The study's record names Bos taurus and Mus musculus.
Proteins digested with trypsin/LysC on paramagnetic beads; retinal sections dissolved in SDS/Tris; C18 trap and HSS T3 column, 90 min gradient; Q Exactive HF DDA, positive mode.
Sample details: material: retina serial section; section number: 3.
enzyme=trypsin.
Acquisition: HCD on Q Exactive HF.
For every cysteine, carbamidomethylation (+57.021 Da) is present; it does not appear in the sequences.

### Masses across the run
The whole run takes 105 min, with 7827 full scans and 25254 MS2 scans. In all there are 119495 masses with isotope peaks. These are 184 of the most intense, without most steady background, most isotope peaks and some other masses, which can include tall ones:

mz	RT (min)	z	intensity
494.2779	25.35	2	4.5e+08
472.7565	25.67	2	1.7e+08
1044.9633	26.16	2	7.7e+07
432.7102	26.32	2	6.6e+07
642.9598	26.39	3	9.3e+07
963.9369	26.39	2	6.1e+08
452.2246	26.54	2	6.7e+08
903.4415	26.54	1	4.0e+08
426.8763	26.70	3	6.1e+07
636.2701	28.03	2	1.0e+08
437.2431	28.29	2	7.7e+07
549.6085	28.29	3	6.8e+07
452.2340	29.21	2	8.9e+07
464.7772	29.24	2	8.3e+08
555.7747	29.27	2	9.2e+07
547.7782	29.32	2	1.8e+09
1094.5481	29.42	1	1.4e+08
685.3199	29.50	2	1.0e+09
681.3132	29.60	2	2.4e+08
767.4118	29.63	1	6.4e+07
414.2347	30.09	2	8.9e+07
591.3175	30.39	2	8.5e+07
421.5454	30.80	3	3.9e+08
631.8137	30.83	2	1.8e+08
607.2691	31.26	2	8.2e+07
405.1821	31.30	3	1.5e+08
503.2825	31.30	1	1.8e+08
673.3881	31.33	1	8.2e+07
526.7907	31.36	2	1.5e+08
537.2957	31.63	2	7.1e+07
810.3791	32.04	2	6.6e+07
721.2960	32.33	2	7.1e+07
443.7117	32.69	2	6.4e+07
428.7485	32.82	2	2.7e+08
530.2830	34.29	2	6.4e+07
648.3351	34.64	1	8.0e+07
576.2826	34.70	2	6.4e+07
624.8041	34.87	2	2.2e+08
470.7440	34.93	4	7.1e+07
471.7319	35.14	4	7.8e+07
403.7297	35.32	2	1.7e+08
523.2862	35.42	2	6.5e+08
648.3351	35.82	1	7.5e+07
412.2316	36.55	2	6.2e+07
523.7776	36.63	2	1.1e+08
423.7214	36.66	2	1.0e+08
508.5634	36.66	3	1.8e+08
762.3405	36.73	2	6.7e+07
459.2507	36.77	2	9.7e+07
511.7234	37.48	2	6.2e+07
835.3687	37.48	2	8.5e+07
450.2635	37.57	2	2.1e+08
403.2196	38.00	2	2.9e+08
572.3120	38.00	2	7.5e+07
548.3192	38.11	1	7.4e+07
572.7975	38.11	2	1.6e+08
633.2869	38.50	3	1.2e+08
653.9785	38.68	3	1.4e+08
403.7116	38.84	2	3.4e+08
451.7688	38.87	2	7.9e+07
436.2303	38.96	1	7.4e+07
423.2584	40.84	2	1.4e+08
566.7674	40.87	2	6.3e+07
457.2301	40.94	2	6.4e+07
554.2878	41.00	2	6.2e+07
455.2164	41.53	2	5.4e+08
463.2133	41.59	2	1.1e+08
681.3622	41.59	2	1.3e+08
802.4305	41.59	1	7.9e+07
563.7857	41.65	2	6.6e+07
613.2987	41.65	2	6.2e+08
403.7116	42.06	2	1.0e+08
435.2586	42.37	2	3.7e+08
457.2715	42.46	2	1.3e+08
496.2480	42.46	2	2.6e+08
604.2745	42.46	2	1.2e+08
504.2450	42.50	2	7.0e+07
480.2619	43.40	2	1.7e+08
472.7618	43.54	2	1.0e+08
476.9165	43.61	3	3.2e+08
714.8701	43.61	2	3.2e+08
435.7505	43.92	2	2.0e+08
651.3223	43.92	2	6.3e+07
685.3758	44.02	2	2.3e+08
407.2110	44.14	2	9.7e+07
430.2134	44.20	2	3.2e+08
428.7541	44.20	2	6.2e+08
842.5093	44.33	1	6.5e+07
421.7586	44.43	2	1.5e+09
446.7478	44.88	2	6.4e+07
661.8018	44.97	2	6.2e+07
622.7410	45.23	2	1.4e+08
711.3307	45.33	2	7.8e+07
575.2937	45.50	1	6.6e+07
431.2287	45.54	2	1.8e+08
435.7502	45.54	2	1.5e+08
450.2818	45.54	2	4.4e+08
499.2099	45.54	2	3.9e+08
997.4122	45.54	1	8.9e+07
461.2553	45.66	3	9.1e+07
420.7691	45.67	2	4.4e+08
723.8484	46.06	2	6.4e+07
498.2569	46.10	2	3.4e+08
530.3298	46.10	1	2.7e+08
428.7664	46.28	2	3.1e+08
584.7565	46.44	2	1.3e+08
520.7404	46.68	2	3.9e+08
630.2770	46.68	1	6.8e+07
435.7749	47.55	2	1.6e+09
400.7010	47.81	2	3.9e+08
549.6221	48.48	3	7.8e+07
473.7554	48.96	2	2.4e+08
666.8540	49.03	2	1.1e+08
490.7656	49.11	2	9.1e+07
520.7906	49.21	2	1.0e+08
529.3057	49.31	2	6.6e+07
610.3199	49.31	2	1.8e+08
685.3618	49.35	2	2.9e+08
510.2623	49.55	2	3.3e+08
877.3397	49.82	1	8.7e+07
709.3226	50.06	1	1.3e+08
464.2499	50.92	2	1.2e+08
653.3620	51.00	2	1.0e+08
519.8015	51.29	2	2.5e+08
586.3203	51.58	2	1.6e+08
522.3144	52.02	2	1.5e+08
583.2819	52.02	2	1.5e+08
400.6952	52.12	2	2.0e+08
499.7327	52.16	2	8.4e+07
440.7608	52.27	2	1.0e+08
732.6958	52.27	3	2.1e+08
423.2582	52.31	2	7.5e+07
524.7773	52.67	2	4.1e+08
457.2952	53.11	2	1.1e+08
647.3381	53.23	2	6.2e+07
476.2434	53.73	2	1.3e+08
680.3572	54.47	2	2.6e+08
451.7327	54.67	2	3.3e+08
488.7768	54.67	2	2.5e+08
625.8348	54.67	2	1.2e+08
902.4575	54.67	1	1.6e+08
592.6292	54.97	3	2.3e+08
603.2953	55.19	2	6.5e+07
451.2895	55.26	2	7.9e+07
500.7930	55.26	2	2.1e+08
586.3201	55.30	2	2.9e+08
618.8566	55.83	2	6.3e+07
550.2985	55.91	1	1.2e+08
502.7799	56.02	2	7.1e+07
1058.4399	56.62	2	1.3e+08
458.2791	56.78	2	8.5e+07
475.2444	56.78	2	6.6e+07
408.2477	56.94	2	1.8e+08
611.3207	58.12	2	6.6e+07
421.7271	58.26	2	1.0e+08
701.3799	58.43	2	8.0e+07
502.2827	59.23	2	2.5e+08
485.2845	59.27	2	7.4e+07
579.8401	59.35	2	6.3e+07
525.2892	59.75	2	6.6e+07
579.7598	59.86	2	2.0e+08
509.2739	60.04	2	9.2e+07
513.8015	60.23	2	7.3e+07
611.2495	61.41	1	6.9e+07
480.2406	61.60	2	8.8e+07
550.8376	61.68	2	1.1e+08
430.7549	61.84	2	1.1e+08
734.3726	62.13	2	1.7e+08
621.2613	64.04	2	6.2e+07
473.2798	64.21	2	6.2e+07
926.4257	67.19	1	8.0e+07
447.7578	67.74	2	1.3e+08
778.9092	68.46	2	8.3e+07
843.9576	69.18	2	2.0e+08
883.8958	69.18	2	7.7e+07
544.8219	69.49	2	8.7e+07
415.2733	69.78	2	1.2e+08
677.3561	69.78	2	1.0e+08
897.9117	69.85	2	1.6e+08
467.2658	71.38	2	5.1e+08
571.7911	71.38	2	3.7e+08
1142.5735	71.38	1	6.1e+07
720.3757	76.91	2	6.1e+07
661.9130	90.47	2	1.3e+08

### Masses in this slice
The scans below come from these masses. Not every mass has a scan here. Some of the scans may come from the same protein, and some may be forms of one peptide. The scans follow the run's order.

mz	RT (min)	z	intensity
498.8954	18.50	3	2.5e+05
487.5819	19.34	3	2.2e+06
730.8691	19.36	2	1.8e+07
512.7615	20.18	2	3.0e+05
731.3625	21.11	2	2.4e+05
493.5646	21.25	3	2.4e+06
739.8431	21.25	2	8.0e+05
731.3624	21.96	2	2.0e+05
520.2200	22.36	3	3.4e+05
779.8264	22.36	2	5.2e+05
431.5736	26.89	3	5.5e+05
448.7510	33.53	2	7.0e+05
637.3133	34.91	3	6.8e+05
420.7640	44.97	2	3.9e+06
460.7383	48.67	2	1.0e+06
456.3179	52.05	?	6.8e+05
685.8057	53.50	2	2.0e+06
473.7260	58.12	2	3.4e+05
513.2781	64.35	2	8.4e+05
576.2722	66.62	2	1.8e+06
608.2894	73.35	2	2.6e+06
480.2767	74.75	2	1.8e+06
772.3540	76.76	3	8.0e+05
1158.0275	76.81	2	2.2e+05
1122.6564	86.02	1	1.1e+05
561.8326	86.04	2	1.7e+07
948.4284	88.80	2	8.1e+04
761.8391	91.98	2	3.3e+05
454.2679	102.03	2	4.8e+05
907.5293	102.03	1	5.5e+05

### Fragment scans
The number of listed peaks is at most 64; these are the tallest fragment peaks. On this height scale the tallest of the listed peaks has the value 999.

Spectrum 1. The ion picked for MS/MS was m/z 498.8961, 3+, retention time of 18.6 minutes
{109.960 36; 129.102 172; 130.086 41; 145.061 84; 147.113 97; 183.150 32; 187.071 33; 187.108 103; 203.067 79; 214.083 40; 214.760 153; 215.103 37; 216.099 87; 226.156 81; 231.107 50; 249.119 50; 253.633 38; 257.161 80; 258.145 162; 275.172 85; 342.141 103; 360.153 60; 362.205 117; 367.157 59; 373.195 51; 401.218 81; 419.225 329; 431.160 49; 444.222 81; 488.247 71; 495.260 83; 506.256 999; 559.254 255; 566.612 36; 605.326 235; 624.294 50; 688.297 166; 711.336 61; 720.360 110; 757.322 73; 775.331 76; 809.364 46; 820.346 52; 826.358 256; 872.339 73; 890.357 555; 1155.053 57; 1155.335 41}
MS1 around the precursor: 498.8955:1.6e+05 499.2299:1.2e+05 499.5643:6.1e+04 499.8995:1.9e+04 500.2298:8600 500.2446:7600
Peak annotations:
129.10 → y1-18
130.09 → y1-17
145.06 → SG internal
147.11 → y1
187.07 → AD internal
187.11 → VS internal
203.07 → SD internal
215.10 → DV internal
216.10 → SQ internal
226.16 → b2
253.63 → y5(2+)
257.16 → y2-18
258.15 → y2-17
275.17 → y2
360.15 → SGSQ internal
362.21 → y3
373.20 → b3
401.22 → y4-18
419.23 → y4
431.16 → PM(ox)AD internal
488.25 → y5-18
495.26 → b5-64
506.26 → y5
559.25 → b5
605.33 → y6
688.30 → b6
711.34 → b7-64
720.36 → y7
757.32 → b7-18
775.33 → b7
826.36 → b8-64
872.34 → b8-18
890.36 → b8
Proposed peptides:
1) KPM(ox)ADESDVSGSQK (confidence 99%)
Protein: Short-wave-sensitive opsin 1 (Opn1sw, P51491)

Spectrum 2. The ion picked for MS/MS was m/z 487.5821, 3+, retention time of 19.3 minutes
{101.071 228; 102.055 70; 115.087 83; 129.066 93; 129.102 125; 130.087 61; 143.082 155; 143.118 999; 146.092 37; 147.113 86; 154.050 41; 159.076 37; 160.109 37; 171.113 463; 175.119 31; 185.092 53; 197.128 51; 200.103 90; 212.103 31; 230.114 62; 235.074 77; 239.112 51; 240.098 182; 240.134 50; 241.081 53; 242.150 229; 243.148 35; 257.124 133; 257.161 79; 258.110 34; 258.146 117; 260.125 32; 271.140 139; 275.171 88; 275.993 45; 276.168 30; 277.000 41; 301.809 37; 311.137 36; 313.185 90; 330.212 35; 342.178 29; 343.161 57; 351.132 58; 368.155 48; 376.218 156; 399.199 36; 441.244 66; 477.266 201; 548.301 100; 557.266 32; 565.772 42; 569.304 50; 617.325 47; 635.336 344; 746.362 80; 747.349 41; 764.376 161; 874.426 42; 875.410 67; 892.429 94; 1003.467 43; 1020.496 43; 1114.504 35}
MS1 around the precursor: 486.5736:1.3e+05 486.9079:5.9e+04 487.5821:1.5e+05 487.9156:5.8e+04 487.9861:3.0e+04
Peak annotations:
101.07 → immonium Q
102.06 → immonium E
115.09 → AA-28 internal
129.10 → y1-18
130.09 → y1-17
143.08 → AA internal
143.12 → a2
147.11 → y1
159.08 → SA internal
171.11 → b2
200.10 → AQ internal
212.10 → TQ-18 internal
230.11 → TQ internal
240.10 → QE-18 internal
242.15 → b3
257.12 → QQ internal
257.16 → y2-18
258.11 → QE internal
258.15 → y2-17
260.13 → SAT internal
271.14 → AAQ internal
275.17 → y2
313.19 → b4
376.22 → y3
399.20 → AAQQ internal
441.24 → b5
477.27 → y4
548.30 → y5
565.77 → y10-18(2+)
569.30 → b6
617.33 → y6-18
635.34 → y6
746.36 → y7-18
747.35 → y7-17
764.38 → y7
874.43 → y8-18
875.41 → y8-17
892.43 → y8
1003.47 → y9-17
1020.50 → y9
Proposed peptides:
1) AVAAQQQESATTQK (confidence 99%)
Protein: Short-wave-sensitive opsin 1 (Opn1sw, P51491)

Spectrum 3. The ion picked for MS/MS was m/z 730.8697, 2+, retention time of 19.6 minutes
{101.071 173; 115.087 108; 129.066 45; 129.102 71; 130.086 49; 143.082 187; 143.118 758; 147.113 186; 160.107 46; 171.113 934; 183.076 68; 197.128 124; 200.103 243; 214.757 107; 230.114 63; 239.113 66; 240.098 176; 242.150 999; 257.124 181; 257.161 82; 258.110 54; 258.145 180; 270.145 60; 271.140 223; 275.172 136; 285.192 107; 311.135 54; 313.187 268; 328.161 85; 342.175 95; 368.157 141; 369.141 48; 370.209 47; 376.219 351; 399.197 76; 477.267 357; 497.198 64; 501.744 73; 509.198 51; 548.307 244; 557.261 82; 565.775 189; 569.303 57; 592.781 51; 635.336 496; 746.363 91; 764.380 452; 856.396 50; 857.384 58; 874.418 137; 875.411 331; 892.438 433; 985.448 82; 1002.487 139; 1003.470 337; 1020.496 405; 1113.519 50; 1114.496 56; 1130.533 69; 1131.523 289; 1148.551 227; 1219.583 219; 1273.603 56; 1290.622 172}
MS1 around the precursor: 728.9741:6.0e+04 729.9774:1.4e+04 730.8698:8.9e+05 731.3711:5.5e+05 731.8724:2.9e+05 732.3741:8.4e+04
Same neutral mass as scan 2, at another charge and at about the same time. The peaks in common include that scan's y2, y3, y4, y5, y6, y7, y8 and y9.
Peak annotations:
101.07 → immonium Q
115.09 → AA-28 internal
129.10 → y1-18
130.09 → y1-17
143.08 → AA internal
143.12 → a2
147.11 → y1
171.11 → b2
200.10 → AQ internal
230.11 → TQ internal
240.10 → QE-18 internal
242.15 → b3
257.12 → QQ internal
257.16 → y2-18
258.11 → QE internal
258.15 → y2-17
271.14 → AAQ internal
275.17 → y2
285.19 → a4
313.19 → b4
328.16 → AQQ internal
370.21 → VAAQ internal
376.22 → y3
399.20 → AAQQ internal
477.27 → y4
501.74 → y9-18(2+)
548.31 → y5
565.78 → y10-18(2+)
569.30 → b6
635.34 → y6
746.36 → y7-18
764.38 → y7
874.42 → y8-18
875.41 → y8-17
892.44 → y8
1002.49 → y9-18
1003.47 → y9-17
1020.50 → y9
1131.52 → y10-17
1148.55 → y10
1219.58 → y11
1273.60 → y12-17
1290.62 → y12
Proposed peptides:
1) AVAAQQQESATTQK (confidence 99%)
Protein: Short-wave-sensitive opsin 1 (Opn1sw, P51491)

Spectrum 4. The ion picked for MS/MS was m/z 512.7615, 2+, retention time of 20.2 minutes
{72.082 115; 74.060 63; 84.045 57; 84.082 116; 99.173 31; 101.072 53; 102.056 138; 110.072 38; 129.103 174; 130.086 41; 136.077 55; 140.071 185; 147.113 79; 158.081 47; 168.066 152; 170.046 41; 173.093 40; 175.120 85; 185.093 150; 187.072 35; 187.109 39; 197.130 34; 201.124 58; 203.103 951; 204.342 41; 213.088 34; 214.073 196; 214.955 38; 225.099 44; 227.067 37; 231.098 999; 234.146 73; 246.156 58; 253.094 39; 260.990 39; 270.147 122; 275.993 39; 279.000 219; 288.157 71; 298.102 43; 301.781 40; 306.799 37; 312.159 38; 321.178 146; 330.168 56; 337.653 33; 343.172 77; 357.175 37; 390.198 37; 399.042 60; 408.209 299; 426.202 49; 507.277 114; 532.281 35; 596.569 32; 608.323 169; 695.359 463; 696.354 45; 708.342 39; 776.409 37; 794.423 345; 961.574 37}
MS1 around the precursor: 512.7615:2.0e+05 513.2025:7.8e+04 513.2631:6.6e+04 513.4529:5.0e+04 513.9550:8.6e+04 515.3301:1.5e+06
Peak annotations:
72.08 → immonium V
74.06 → a1
84.05 → immonium E-18
84.08 → immonium K-17
102.06 → immonium E
129.10 → y1-18
130.09 → y1-17
147.11 → y1
187.11 → VS internal
201.12 → TV internal
203.10 → a2
213.09 → b2-18
231.10 → b2
234.15 → y2
270.15 → VST-18 internal
288.16 → VST internal
312.16 → b3-18
321.18 → y3
330.17 → b3
390.20 → y4-18
408.21 → y4
507.28 → y5
608.32 → y6
695.36 → y7
776.41 → y8-18
794.42 → y8
Proposed peptides:
1) TEVSTVSSSK (confidence 99%)
Protein: Short-wave-sensitive opsin 1 (Opn1sw, P51491)

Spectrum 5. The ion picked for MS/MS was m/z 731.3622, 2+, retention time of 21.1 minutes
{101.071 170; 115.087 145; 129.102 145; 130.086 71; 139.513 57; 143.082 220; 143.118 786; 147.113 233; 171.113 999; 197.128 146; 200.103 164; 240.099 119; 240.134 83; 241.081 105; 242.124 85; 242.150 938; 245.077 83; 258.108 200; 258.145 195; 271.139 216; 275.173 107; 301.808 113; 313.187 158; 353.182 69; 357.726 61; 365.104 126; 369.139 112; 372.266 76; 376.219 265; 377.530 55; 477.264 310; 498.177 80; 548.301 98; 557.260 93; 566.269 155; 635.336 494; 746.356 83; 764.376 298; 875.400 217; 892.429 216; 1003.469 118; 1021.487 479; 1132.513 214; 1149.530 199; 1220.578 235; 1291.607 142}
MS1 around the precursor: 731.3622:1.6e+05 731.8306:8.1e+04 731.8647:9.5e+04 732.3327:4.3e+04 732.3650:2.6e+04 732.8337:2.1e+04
Relative to scan 3, the neutral mass is about 0.99 Da heavier. Recurring here: that scan's y1, y2, y3, y4, y5, y6, y7 and y8. Moved by the same mass: that scan's y9 to 1021.49, y10 to 1149.53, y11 to 1220.58, y12 to 1291.61.
Peak annotations:
101.07 → immonium Q
115.09 → AA-28 internal
129.10 → y1-18
130.09 → y1-17
143.08 → AA internal
143.12 → a2
147.11 → y1
171.11 → b2
200.10 → AQ internal
242.15 → b3
258.11 → QQ(deam) internal
258.15 → y2-17
271.14 → AAQ internal
275.17 → y2
313.19 → b4
376.22 → y3
477.26 → y4
548.30 → y5
566.27 → y10-18(2+)
635.34 → y6
746.36 → y7-18
764.38 → y7
875.40 → y8-17
892.43 → y8
1003.47 → y9-18
1021.49 → y9
1132.51 → y10-17
1149.53 → y10
1220.58 → y11
1291.61 → y12
Proposed peptides:
1) AVAAQQ(deam)QESATTQK (confidence 98%)
Protein: Short-wave-sensitive opsin 1 (Opn1sw, P51491)

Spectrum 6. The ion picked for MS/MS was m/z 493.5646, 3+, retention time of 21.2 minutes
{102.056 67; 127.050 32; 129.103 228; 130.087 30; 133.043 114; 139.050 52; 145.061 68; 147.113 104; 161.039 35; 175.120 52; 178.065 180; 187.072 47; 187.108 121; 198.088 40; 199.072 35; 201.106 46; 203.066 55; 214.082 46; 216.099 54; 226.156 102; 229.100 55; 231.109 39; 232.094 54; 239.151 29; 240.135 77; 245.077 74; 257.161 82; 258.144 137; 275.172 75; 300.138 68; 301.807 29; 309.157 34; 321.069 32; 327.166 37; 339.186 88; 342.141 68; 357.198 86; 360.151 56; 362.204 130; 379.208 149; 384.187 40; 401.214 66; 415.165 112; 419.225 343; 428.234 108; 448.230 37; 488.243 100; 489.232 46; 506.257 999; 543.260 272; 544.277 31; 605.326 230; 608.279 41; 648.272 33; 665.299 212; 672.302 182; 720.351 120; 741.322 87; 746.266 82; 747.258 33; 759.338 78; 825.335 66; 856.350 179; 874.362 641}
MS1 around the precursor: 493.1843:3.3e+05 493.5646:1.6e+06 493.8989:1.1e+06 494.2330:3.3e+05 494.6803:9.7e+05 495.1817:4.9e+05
Against scan 1, the neutral mass is about 15.99 Da lighter. The peaks in common include that scan's b2, y1, y2, y3, y4, y5, y6 and y7. Shifted by that mass: that scan's b3 to 357.20, b5 to 543.26, b6 to 672.30, b7 to 759.34, b8 to 874.36.
Peak annotations:
102.06 → immonium E
127.05 → SG-18 internal
129.10 → y1-18
130.09 → y1-17
145.06 → SG internal
147.11 → y1
187.07 → AD internal
187.11 → VS internal
198.09 → SQ-18 internal
201.11 → PM-28 internal
203.07 → SD internal
214.08 → SGS-18 internal
216.10 → SQ internal
226.16 → b2
229.10 → PM internal
232.09 → SGS internal
245.08 → DE internal
257.16 → y2-18
258.14 → y2-17
275.17 → y2
300.14 → PMA internal
339.19 → b3-18
357.20 → b3
360.15 → SGSQ internal
362.20 → y3
401.21 → y4-18
415.17 → PMAD internal
419.23 → y4
428.23 → b4
488.24 → y5-18
489.23 → y5-17
506.26 → y5
543.26 → b5
605.33 → y6
672.30 → b6
720.35 → y7
741.32 → b7-18
759.34 → b7
856.35 → b8-18
874.36 → b8
Proposed peptides:
1) KPMADESDVSGSQK (confidence 99%)
Protein: Short-wave-sensitive opsin 1 (Opn1sw, P51491)

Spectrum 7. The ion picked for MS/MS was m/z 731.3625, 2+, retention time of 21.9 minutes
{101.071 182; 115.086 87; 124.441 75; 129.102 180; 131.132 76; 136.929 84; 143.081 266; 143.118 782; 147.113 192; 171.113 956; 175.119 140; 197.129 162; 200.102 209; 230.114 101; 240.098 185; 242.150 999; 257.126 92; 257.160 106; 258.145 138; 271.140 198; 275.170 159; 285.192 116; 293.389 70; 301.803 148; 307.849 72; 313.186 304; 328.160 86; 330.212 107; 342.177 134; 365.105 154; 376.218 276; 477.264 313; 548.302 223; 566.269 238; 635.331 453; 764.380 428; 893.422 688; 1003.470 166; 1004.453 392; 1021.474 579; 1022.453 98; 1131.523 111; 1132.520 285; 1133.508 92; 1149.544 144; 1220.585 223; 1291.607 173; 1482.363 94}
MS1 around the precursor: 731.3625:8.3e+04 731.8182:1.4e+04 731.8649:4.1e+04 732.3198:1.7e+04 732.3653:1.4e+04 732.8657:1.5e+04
The same precursor as scan 5. A modification may sit on another residue here, which would move the fragments between the two sites. Shared peaks include scan 5's y4, y5, y6, y7, y9, y10, y11 and y12.
Peak annotations:
101.07 → immonium Q
115.09 → AA-28 internal
129.10 → y1-18
143.08 → AA internal
143.12 → a2
147.11 → y1
171.11 → b2
200.10 → AQ internal
230.11 → TQ internal
242.15 → b3
257.16 → y2-18
258.15 → y2-17
271.14 → AAQ internal
275.17 → y2
285.19 → a4
313.19 → b4
328.16 → AQQ internal
376.22 → y3
477.26 → y4
548.30 → y5
566.27 → y10-18(2+)
635.33 → y6
764.38 → y7
893.42 → y8
1003.47 → y9-18
1004.45 → y9-17
1021.47 → y9
1131.52 → y10-18
1132.52 → y10-17
1149.54 → y10
1220.59 → y11
1291.61 → y12
Proposed peptides:
1) AVAAQQQ(deam)ESATTQK (confidence 98%)
Protein: Short-wave-sensitive opsin 1 (Opn1sw, P51491)

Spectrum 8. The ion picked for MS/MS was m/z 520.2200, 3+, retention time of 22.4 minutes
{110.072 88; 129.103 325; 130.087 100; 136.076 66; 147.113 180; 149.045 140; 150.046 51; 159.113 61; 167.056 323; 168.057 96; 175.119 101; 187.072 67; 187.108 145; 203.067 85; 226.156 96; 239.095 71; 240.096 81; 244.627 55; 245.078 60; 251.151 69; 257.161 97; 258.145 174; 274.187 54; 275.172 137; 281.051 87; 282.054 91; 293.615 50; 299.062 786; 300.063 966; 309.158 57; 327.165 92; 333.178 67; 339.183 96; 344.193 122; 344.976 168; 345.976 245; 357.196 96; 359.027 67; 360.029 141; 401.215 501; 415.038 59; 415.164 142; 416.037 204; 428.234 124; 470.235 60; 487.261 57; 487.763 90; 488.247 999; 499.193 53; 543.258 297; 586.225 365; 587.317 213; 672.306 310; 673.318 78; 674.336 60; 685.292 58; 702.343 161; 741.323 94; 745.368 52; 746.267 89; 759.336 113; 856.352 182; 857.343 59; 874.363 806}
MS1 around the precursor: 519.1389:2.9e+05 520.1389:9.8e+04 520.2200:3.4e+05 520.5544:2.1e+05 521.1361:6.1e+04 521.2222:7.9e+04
Compared with scan 6, the neutral mass is about 79.97 Da heavier. Recurring here: scan 6's b3, b4, b5, b6, b7, b8, y1 and y2. Moved by the same mass: scan 6's y4 to 499.19, y5 to 586.23, y6 to 685.29.
Peak annotations:
129.10 → y1-18
130.09 → y1-17
147.11 → y1
159.11 → VS-28 internal
187.07 → AD internal
187.11 → VS internal
203.07 → SD internal
226.16 → b2
244.63 → y5-98(2+)
245.08 → DE internal
257.16 → y2-18
258.15 → y2-17
275.17 → y2
293.62 → y5(2+)
339.18 → b3-18
344.19 → y3-98
357.20 → b3
401.22 → y4-98
415.16 → PMAD internal
428.23 → b4
488.25 → y5-98
499.19 → y4
543.26 → b5
586.23 → y5
587.32 → y6-98
672.31 → b6
685.29 → y6
702.34 → y7-98
741.32 → b7-18
759.34 → b7
856.35 → b8-18
857.34 → b8-17
874.36 → b8
Proposed peptides:
1) KPMADESDVSGS(ph)QK (confidence 99%)
Protein: Short-wave-sensitive opsin 1 (Opn1sw, P51491)

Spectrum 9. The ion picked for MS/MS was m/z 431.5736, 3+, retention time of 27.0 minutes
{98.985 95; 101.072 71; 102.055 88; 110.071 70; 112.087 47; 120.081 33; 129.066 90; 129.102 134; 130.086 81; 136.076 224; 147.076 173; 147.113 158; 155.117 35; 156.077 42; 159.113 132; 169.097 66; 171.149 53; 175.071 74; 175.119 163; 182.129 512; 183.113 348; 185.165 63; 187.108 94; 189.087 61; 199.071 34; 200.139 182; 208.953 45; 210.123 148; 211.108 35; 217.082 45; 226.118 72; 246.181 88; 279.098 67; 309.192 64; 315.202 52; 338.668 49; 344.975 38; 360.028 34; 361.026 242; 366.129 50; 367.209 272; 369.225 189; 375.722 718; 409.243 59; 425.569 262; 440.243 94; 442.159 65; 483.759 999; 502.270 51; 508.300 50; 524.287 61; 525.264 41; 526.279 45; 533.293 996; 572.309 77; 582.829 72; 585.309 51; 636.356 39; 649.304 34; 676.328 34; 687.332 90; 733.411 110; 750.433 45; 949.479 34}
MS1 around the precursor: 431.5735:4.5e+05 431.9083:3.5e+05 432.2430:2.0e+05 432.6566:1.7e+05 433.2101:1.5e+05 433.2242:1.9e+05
Peak annotations:
101.07 → a1
102.06 → immonium E
112.09 → immonium R-17
159.11 → VS-28 internal
169.10 → VS-18 internal
175.12 → y1
187.11 → VS internal
189.09 → SE-28 internal
199.07 → SE-18 internal
200.14 → a2
210.12 → b2-18
211.11 → b2-17
217.08 → SE internal
226.12 → PQ internal
309.19 → b3-18
367.21 → y6-17(2+)
369.23 → y3
375.72 → y6(2+)
425.57 → parent-18(3+)
440.24 → y7(2+)
483.76 → y8(2+)
502.27 → b9-18(2+)
508.30 → y4-17
524.29 → y9-18(2+)
525.26 → b5-18
533.29 → y9(2+)
582.83 → y10(2+)
636.36 → y5-17
733.41 → y6-17
750.43 → y6
949.48 → y8-17
Proposed peptides:
1) QVVSEPQRPPR (confidence 99%)
Protein: Isoform 3 of Transmembrane protein 237 (Tmem237, Q3V0J1-3)

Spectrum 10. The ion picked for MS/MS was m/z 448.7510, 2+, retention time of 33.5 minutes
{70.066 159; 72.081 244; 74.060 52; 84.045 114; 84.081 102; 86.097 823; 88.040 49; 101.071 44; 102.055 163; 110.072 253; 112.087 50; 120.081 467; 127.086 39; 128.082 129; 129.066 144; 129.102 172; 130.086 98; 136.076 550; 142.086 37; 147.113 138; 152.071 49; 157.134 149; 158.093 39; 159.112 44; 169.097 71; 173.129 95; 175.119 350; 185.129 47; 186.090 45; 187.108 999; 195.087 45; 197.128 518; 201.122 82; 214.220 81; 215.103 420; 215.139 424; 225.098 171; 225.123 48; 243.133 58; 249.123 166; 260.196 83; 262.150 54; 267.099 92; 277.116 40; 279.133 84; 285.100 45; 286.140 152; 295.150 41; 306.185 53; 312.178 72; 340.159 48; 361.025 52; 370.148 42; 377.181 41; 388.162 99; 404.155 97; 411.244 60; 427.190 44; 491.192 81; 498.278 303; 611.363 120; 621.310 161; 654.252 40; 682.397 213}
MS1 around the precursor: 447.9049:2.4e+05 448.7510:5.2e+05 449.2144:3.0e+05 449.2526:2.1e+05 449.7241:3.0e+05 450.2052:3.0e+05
Peak annotations:
72.08 → immonium V
86.10 → immonium L/I
88.04 → a1
110.07 → immonium H
112.09 → immonium R-17
157.13 → AL-28 internal
158.09 → y1-17
173.13 → LS-28 internal
175.12 → y1
185.13 → AL internal
187.11 → a2
201.12 → LS internal
215.10 → b2
286.14 → b3
295.15 → y2-17
306.19 → y5(2+)
312.18 → y2
411.24 → y3
498.28 → y4
611.36 → y5
682.40 → y6
Proposed peptides:
1) DVALSVHR (confidence 99%)
Protein: Isoform 3 of Transmembrane protein 237 (Tmem237, Q3V0J1-3) (or a close relative)

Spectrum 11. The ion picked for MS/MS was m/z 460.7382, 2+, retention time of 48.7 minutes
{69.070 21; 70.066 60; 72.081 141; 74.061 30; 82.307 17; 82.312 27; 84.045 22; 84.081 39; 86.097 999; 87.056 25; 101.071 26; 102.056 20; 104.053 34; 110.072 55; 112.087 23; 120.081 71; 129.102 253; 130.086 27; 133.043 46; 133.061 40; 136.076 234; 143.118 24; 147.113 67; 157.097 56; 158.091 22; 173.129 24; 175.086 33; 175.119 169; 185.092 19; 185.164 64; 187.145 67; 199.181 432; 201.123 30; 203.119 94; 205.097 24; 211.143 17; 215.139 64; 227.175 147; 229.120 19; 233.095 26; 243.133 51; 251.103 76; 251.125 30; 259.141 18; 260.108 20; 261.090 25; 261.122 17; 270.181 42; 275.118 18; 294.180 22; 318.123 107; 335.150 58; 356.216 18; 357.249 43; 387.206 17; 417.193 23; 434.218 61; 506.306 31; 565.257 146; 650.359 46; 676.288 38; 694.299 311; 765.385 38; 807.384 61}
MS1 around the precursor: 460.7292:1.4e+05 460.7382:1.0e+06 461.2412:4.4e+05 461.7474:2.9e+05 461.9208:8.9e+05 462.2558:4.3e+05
Peak annotations:
72.08 → immonium V
84.05 → immonium E-18
86.10 → immonium L/I
102.06 → immonium E
104.05 → immonium M
112.09 → immonium R-17
133.04 → immonium C(cam)
158.09 → y1-17
175.12 → y1
199.18 → a2
215.14 → LE-28 internal
227.18 → b2
233.10 → EM-28 internal
243.13 → LE internal
260.11 → VC internal
261.09 → EM internal
318.12 → y2-17
335.15 → y2
356.22 → b3
417.19 → y3-17
434.22 → y3
565.26 → y4
676.29 → y5-18
694.30 → y5
807.38 → y6
Proposed peptides:
1) ILEMVCR (confidence 99%)
Protein: Short-wave-sensitive opsin 1 (Opn1sw, P51491)

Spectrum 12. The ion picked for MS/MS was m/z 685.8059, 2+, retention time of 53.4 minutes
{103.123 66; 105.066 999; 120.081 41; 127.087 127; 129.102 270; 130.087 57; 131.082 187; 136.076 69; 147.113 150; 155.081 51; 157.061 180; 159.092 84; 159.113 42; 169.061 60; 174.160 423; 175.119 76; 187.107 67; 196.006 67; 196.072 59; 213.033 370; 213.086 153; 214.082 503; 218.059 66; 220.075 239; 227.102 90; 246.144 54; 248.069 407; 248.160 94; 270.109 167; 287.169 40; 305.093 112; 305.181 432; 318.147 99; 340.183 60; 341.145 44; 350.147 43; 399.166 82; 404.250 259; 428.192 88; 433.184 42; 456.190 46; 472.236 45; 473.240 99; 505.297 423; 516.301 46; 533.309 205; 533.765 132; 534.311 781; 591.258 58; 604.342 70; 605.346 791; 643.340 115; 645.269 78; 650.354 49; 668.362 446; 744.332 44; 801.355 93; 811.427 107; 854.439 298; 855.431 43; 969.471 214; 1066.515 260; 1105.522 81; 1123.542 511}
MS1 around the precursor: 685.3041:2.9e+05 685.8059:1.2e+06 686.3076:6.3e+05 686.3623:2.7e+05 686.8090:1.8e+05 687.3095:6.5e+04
Peak annotations:
129.10 → y1-18
130.09 → y1-17
136.08 → immonium Y
147.11 → y1
159.09 → immonium W
220.08 → a2
248.07 → b2
248.16 → y2
270.11 → GPD internal
287.17 → y3-18
305.09 → b3
305.18 → y3
399.17 → PDW internal
404.25 → y4
456.19 → GPDW internal
505.30 → y5
533.77 → y9(2+)
650.35 → y6-18
668.36 → y6
854.44 → y7
969.47 → y8
1066.52 → y9
1105.52 → y10-18
1123.54 → y10
Proposed peptides:
1) SCGPDWYTVGTK (confidence 99%)
Protein: Short-wave-sensitive opsin 1 (Opn1sw, P51491)

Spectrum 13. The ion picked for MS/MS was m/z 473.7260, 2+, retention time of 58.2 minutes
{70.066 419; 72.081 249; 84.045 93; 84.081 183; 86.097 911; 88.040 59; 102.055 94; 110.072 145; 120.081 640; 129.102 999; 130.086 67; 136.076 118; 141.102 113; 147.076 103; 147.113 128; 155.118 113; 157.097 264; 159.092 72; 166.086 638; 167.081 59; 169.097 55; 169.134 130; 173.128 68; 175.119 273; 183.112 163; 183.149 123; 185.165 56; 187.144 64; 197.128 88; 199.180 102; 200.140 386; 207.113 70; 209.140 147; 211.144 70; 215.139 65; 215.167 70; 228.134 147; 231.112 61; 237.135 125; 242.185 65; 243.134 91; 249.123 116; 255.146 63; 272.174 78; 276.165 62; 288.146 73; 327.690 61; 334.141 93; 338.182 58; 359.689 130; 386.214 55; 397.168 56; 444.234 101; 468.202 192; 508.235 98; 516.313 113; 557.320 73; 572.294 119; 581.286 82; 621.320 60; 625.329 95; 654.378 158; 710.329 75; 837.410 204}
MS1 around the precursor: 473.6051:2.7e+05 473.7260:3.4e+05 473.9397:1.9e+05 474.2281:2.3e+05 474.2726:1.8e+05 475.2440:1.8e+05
Peak annotations:
72.08 → immonium V
84.05 → immonium E-18
86.10 → immonium L/I
102.06 → immonium E
110.07 → immonium H
120.08 → immonium F
166.09 → y1
209.14 → a2
237.14 → b2
397.17 → b3
468.20 → b4
581.29 → b5
710.33 → b6
Proposed peptides:
1) HVCALEAF (confidence 75%)
Protein: Short-wave-sensitive opsin 1 (Opn1sw, P51491), if the peptide is right

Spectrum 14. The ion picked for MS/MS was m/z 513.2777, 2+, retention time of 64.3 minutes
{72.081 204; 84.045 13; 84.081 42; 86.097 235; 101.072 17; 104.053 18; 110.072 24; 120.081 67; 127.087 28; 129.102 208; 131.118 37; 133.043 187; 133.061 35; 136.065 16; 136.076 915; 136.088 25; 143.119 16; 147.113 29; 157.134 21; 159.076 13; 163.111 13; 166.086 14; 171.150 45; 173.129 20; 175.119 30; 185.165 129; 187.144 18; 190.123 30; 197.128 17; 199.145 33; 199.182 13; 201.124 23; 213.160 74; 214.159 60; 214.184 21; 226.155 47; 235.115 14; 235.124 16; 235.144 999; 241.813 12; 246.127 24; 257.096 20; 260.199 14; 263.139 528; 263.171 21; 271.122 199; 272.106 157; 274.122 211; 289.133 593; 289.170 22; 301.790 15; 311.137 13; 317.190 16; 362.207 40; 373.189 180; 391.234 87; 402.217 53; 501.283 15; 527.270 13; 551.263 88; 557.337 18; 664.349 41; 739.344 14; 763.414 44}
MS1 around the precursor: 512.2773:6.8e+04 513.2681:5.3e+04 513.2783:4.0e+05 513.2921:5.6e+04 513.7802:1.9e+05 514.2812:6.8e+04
Peak annotations:
72.08 → immonium V
84.08 → immonium K-17
86.10 → immonium L/I
120.08 → immonium F
133.04 → immonium C(cam)
136.08 → immonium Y
166.09 → y1
171.15 → VV-28 internal
185.17 → VI-28 internal
199.15 → VV internal
213.16 → VI internal
226.16 → KP internal
235.14 → a2
246.13 → IC-28 internal
263.14 → b2
274.12 → IC internal
289.13 → CK internal
362.21 → b3
373.19 → VIC internal
391.23 → y3
402.22 → ICK internal
501.28 → VICK internal
551.26 → y4
664.35 → y5
763.41 → b6
Proposed peptides:
1) YVVICKPF (confidence 98%)
Protein: Short-wave-sensitive opsin 1 (Opn1sw, P51491)

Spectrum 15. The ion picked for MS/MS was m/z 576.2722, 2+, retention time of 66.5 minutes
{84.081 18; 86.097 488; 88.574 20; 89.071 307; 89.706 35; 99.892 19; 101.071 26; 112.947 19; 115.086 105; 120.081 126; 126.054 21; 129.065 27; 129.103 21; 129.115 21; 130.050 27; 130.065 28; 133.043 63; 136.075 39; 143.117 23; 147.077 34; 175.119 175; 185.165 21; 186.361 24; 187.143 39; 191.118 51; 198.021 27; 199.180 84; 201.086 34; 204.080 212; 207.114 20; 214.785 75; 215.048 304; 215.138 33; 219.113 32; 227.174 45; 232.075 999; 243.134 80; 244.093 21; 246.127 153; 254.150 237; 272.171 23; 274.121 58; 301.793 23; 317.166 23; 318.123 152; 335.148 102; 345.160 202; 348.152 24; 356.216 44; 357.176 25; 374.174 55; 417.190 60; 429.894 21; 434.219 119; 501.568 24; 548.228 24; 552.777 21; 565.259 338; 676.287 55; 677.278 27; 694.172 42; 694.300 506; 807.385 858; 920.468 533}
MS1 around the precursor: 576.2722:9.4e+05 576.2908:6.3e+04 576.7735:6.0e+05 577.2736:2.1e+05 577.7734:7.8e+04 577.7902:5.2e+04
Against scan 11, the neutral mass is about 231.07 Da heavier. Recurring here: that scan's y1, y2, y3, y4, y5 and y6.
Peak annotations:
86.10 → immonium L/I
129.12 → immonium R
133.04 → immonium C(cam)
175.12 → y1
199.18 → IL-28 internal
204.08 → a2
215.14 → LE-28 internal
227.17 → IL internal
232.08 → b2
243.13 → LE internal
246.13 → CI-28 internal
274.12 → CI internal
317.17 → a3
318.12 → y2-17
335.15 → y2
345.16 → b3
356.22 → ILE internal
374.17 → LEM internal
417.19 → y3-17
434.22 → y3
548.23 → y4-17
565.26 → y4
676.29 → y5-18
677.28 → y5-17
694.30 → y5
807.39 → y6
920.47 → y7
Proposed peptides:
1) ACILEMVCR (confidence 99%)
Protein: Short-wave-sensitive opsin 1 (Opn1sw, P51491)

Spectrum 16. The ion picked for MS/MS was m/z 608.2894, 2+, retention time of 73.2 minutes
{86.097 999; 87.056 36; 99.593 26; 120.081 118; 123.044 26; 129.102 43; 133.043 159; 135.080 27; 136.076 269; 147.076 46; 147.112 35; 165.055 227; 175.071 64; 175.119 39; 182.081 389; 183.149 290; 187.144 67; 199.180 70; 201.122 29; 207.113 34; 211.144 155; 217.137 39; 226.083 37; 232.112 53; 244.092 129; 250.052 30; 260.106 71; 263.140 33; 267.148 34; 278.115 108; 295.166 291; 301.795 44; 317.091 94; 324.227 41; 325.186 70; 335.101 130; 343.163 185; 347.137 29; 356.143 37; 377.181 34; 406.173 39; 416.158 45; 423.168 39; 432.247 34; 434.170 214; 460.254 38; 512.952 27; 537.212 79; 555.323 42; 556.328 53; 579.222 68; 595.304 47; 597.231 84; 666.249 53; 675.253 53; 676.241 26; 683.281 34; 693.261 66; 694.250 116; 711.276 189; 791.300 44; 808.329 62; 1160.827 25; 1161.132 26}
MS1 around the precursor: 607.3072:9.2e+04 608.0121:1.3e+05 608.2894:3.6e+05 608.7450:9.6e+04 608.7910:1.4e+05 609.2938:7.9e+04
Peak annotations:
86.10 → immonium L/I
87.06 → immonium N
133.04 → immonium C(cam)
136.08 → immonium Y
147.08 → a2
175.07 → b2
182.08 → y1
183.15 → PI-28 internal
211.14 → PI internal
232.11 → CV-28 internal
260.11 → CV internal
263.14 → VY internal
278.12 → YN internal
295.17 → y2
317.09 → b3-18
324.23 → PII internal
325.19 → NPI internal
335.10 → b3
347.14 → SCV internal
377.18 → VYN internal
406.17 → a4
416.16 → b4-18
423.17 → CVY internal
434.17 → b4
537.21 → CVYN internal
579.22 → b5-18
597.23 → b5
683.28 → a6
693.26 → b6-18
694.25 → b6-17
711.28 → b6
791.30 → b7-17
808.33 → b7
Proposed peptides:
1) SSCVYNPIIY (confidence 99%)
Protein: Short-wave-sensitive opsin 1 (Opn1sw, P51491)

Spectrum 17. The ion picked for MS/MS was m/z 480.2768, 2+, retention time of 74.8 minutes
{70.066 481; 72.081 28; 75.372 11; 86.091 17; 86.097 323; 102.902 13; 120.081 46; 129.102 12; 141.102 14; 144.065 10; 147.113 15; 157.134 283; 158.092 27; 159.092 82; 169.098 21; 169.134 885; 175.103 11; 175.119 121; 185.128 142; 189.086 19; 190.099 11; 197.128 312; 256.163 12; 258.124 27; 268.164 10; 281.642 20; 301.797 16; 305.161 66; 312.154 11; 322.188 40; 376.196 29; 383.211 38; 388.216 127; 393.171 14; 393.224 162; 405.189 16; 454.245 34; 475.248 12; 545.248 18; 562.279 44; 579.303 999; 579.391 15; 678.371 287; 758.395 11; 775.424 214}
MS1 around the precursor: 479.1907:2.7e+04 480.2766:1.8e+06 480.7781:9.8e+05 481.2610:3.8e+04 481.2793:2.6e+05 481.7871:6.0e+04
Peak annotations:
70.07 → immonium P
72.08 → immonium V
86.10 → immonium L/I
120.08 → immonium F
141.10 → AP-28 internal
157.13 → a2
158.09 → y1-17
159.09 → immonium W
169.10 → AP internal
169.13 → PV-28 internal
175.12 → y1
185.13 → b2
197.13 → PV internal
258.12 → WA internal
268.16 → APV internal
281.64 → y4-17(2+)
305.16 → y2-17
322.19 → y2
376.20 → y3-17
383.21 → PVW internal
388.22 → y6(2+)
393.22 → y3
405.19 → WAF internal
454.25 → APVW internal
562.28 → y4-17
579.30 → y4
678.37 → y5
758.40 → y6-17
775.42 → y6
Proposed peptides:
1) LAPVWAFR (confidence 99%)
Protein: Short-wave-sensitive opsin 1 (Opn1sw, P51491)

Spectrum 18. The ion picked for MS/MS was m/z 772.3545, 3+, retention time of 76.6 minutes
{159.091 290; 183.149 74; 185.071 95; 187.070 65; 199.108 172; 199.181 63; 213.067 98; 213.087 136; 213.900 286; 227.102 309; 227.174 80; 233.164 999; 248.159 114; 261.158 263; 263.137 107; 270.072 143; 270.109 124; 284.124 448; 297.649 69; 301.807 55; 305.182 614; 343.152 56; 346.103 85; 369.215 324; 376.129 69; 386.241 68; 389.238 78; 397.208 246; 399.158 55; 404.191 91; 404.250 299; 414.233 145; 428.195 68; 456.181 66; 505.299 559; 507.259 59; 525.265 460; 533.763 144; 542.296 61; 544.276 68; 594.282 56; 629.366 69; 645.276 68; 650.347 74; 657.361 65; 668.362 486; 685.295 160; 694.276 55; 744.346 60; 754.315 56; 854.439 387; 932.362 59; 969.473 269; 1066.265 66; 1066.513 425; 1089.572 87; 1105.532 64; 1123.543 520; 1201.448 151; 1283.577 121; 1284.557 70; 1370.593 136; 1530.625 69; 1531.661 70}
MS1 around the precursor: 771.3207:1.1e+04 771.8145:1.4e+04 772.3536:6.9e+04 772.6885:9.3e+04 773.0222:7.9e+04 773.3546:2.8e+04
Against scan 12, the neutral mass is about 944.44 Da heavier. Shared peaks include that scan's y4, y5, y6, y7, y8, y9, y9(2+) and y10.
Peak annotations:
159.09 → immonium W
187.07 → EG internal
199.11 → PE-28 internal
213.09 → PD internal
227.10 → PE internal
233.16 → a2
248.16 → y2
261.16 → b2
270.11 → GPD internal
284.12 → PEG internal
305.18 → y3
376.13 → QCS internal
386.24 → y4-18
397.21 → IPEG internal
404.25 → y4
505.30 → y5
525.27 → PEGLQ internal
533.76 → y9(2+)
544.28 → b5
629.37 → a6
650.35 → y6-18
657.36 → b6
668.36 → y6
685.30 → PEGLQC internal
854.44 → y7
969.47 → y8
1066.51 → y9
1105.53 → y10-18
1123.54 → y10
1283.58 → y11
1370.59 → y12
1530.63 → y13
Proposed peptides:
1) FIPEGLQCSCGPDWYTVGTK (confidence 99%)
Protein: Short-wave-sensitive opsin 1 (Opn1sw, P51491)

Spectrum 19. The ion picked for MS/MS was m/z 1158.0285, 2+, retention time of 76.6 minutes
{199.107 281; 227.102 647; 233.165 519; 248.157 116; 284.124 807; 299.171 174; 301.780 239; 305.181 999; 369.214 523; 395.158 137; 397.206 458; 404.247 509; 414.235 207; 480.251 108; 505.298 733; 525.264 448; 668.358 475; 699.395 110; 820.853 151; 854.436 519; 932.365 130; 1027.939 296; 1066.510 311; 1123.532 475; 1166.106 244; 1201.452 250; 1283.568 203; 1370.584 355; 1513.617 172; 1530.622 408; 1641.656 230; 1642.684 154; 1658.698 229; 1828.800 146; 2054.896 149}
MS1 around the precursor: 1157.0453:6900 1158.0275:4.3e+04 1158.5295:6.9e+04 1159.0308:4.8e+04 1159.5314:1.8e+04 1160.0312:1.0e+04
The same neutral mass as scan 18, in a different charge state and at about the same time. Shared peaks include scan 18's y5, y6, y7, y9, y10, y11, y12 and y13.
Peak annotations:
199.11 → PE-28 internal
227.10 → PE internal
233.17 → a2
248.16 → y2
284.12 → PEG internal
299.17 → GLQ internal
305.18 → y3
397.21 → IPEG internal
404.25 → y4
505.30 → y5
525.26 → PEGLQ internal
668.36 → y6
820.85 → y14-18(2+)
854.44 → y7
1027.94 → y18(2+)
1066.51 → y9
1123.53 → y10
1283.57 → y11
1370.58 → y12
1513.62 → y13-17
1530.62 → y13
1641.66 → y14-17
1658.70 → y14
1828.80 → y16
2054.90 → y18
Proposed peptides:
1) FIPEGLQCSCGPDWYTVGTK (confidence 99%)
Protein: Short-wave-sensitive opsin 1 (Opn1sw, P51491)

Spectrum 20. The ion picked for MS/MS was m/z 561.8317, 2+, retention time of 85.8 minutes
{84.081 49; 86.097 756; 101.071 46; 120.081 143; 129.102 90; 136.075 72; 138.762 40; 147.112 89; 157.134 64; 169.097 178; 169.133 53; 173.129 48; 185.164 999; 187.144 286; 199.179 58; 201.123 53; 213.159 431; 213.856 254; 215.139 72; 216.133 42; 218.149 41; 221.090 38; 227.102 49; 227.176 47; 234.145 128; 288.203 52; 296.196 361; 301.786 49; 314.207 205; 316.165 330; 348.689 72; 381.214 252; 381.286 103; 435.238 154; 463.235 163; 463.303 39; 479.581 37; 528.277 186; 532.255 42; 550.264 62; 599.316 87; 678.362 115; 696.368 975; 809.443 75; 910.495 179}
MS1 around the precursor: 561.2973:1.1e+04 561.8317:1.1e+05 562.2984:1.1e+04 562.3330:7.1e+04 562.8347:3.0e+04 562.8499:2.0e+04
Peak annotations:
84.08 → immonium K-17
86.10 → immonium L/I
120.08 → immonium F
129.10 → y1-18
147.11 → y1
169.10 → PA internal
173.13 → VT-28 internal
185.16 → a2
187.14 → TI-28 internal
201.12 → VT internal
213.16 → b2
215.14 → TI internal
216.13 → y2-18
234.15 → y2
296.20 → b3-18
314.21 → b3
316.17 → PAF internal
348.69 → y6(2+)
381.21 → y3
463.24 → PAFF internal
528.28 → y4
550.26 → PAFFS internal
599.32 → y5
678.36 → y6-18
696.37 → y6
809.44 → y7
910.50 → y8
Proposed peptides:
1) LVTIPAFFSK (confidence 99%)
Protein: Short-wave-sensitive opsin 1 (Opn1sw, P51491)

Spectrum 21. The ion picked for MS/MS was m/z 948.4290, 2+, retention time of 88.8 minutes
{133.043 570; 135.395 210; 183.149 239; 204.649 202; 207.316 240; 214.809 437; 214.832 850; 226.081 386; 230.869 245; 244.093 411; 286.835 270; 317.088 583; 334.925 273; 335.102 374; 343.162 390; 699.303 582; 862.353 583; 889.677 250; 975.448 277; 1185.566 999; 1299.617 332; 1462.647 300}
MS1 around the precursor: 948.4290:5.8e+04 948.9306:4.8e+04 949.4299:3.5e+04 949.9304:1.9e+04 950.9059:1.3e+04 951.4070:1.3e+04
Compared with scan 16, this peptide measures about 680.28 Da heavier. Recurring here: scan 16's b3. Moved by the same mass: that scan's y1 to 862.35 (y6 here), y2 to 975.45 (y7 here).
Peak annotations:
133.04 → immonium C(cam)
317.09 → b3-18
335.10 → b3
699.30 → y5
862.35 → y6
975.45 → y7
1185.57 → y9
1299.62 → y10
Proposed peptides:
1) SSCVYNPIIYCFMNK (confidence 90%)
Protein: Short-wave-sensitive opsin 1 (Opn1sw, P51491)

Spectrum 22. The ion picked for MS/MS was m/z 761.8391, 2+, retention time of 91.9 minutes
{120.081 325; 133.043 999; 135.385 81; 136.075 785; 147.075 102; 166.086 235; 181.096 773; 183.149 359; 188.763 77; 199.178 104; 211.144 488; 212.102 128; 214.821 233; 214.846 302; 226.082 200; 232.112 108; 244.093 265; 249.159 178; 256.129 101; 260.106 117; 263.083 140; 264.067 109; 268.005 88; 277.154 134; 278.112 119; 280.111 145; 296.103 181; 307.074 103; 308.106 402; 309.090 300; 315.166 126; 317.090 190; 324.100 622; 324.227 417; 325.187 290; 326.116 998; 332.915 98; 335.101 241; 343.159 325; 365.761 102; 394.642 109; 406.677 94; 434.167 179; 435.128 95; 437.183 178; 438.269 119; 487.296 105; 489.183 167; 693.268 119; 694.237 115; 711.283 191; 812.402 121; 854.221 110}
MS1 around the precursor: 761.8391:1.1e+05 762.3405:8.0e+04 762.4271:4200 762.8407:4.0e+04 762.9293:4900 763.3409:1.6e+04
Relative to scan 16, the neutral mass is about 307.10 Da heavier. The peaks in common include that scan's b3, b4 and b6. Shifted by that mass: scan 16's y1 to 489.18 (y3 here).
Peak annotations:
120.08 → immonium F
133.04 → immonium C(cam)
136.08 → immonium Y
147.08 → a2
166.09 → y1
308.11 → y2-18
317.09 → b3-18
324.23 → PII internal
325.19 → NPI internal
326.12 → y2
335.10 → b3
434.17 → b4
437.18 → IYC internal
438.27 → NPII internal
489.18 → y3
693.27 → b6-18
694.24 → b6-17
711.28 → b6
812.40 → y6
Proposed peptides:
1) SSCVYNPIIYCF (confidence 99%)
Protein: Short-wave-sensitive opsin 1 (Opn1sw, P51491)

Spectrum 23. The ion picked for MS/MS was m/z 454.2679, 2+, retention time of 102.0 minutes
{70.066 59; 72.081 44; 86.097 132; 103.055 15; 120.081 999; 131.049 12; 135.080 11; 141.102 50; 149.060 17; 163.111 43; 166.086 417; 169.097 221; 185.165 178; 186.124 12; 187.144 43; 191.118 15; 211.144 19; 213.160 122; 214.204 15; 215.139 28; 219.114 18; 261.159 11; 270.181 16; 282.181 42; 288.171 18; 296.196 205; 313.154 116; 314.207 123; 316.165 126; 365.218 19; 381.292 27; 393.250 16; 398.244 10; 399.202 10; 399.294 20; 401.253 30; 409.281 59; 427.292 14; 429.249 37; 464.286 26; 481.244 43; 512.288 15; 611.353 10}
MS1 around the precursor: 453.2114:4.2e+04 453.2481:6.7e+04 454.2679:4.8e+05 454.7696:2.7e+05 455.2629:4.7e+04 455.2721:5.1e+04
Compared with scan 20, the neutral mass is about 215.13 Da lighter. Shared peaks include that scan's b2 and b3. Shifted by that mass: scan 20's y3 to 166.09 (y1 here), y4 to 313.15 (y2 here), y6 to 481.24 (y4 here).
Peak annotations:
70.07 → immonium P
72.08 → immonium V
86.10 → immonium L/I
120.08 → immonium F
141.10 → PA-28 internal
166.09 → y1
169.10 → PA internal
185.17 → a2
187.14 → TI-28 internal
191.12 → AF-28 internal
211.14 → IP internal
213.16 → b2
215.14 → TI internal
219.11 → AF internal
282.18 → IPA internal
296.20 → b3-18
313.15 → y2
314.21 → b3
316.17 → PAF internal
399.29 → a4
409.28 → b4-18
427.29 → b4
429.25 → IPAF internal
481.24 → y4
Proposed peptides:
1) LVTIPAFF (confidence 98%)
Protein: Short-wave-sensitive opsin 1 (Opn1sw, P51491)

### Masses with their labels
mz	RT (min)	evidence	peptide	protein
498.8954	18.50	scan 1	KPM(ox)ADESDVSGSQK	Opn1sw
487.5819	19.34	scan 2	AVAAQQQESATTQK	Opn1sw
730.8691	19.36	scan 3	AVAAQQQESATTQK	Opn1sw
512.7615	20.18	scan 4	TEVSTVSSSK	Opn1sw
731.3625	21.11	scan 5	AVAAQQ(deam)QESATTQK	Opn1sw
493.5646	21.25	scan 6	KPMADESDVSGSQK	Opn1sw
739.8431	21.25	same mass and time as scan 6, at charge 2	KPMADESDVSGSQK	Opn1sw
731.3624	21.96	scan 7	AVAAQQQ(deam)ESATTQK	Opn1sw
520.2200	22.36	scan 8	KPMADESDVSGS(ph)QK	Opn1sw
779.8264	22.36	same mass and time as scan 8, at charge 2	KPMADESDVSGS(ph)QK	Opn1sw
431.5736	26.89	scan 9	QVVSEPQRPPR	Tmem237
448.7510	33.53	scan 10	DVALSVHR	Tmem237 (or a close relative)
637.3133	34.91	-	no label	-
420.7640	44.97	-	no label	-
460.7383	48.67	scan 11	ILEMVCR	Opn1sw
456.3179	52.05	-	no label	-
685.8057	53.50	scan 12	SCGPDWYTVGTK	Opn1sw
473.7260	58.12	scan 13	HVCALEAF (uncertain)	Opn1sw, if the peptide is right
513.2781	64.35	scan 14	YVVICKPF	Opn1sw
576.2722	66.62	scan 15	ACILEMVCR	Opn1sw
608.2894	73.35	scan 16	SSCVYNPIIY	Opn1sw
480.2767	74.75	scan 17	LAPVWAFR	Opn1sw
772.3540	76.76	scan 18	FIPEGLQCSCGPDWYTVGTK	Opn1sw
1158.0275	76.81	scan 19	FIPEGLQCSCGPDWYTVGTK	Opn1sw
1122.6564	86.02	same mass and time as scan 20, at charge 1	LVTIPAFFSK	Opn1sw
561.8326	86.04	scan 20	LVTIPAFFSK	Opn1sw
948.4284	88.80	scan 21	SSCVYNPIIYCFMNK	Opn1sw
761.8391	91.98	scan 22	SSCVYNPIIYCF	Opn1sw
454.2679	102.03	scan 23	LVTIPAFF	Opn1sw
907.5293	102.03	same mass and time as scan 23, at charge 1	LVTIPAFF	Opn1sw

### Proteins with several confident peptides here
- Scans 1, 2, 3, 4, 5, 6, 7, 8, 11, 12, 14, 15, 16, 17, 18, 19, 20, 21, 22 and 23: 14 peptides of Short-wave-sensitive opsin 1 (Opn1sw, P51491). These scans cover residues 26-33, 131-138, 173-192, 227-240, 282-306 and 310-342 of its 346 residues. Scan 13 may belong here too.
- Scans 9 and 10: 2 peptides of Isoform 3 of Transmembrane protein 237 (Tmem237, Q3V0J1-3). These scans cover residues 5-15 and 214-221 of its 403 residues. 1 of the peptides could also come from a close relative.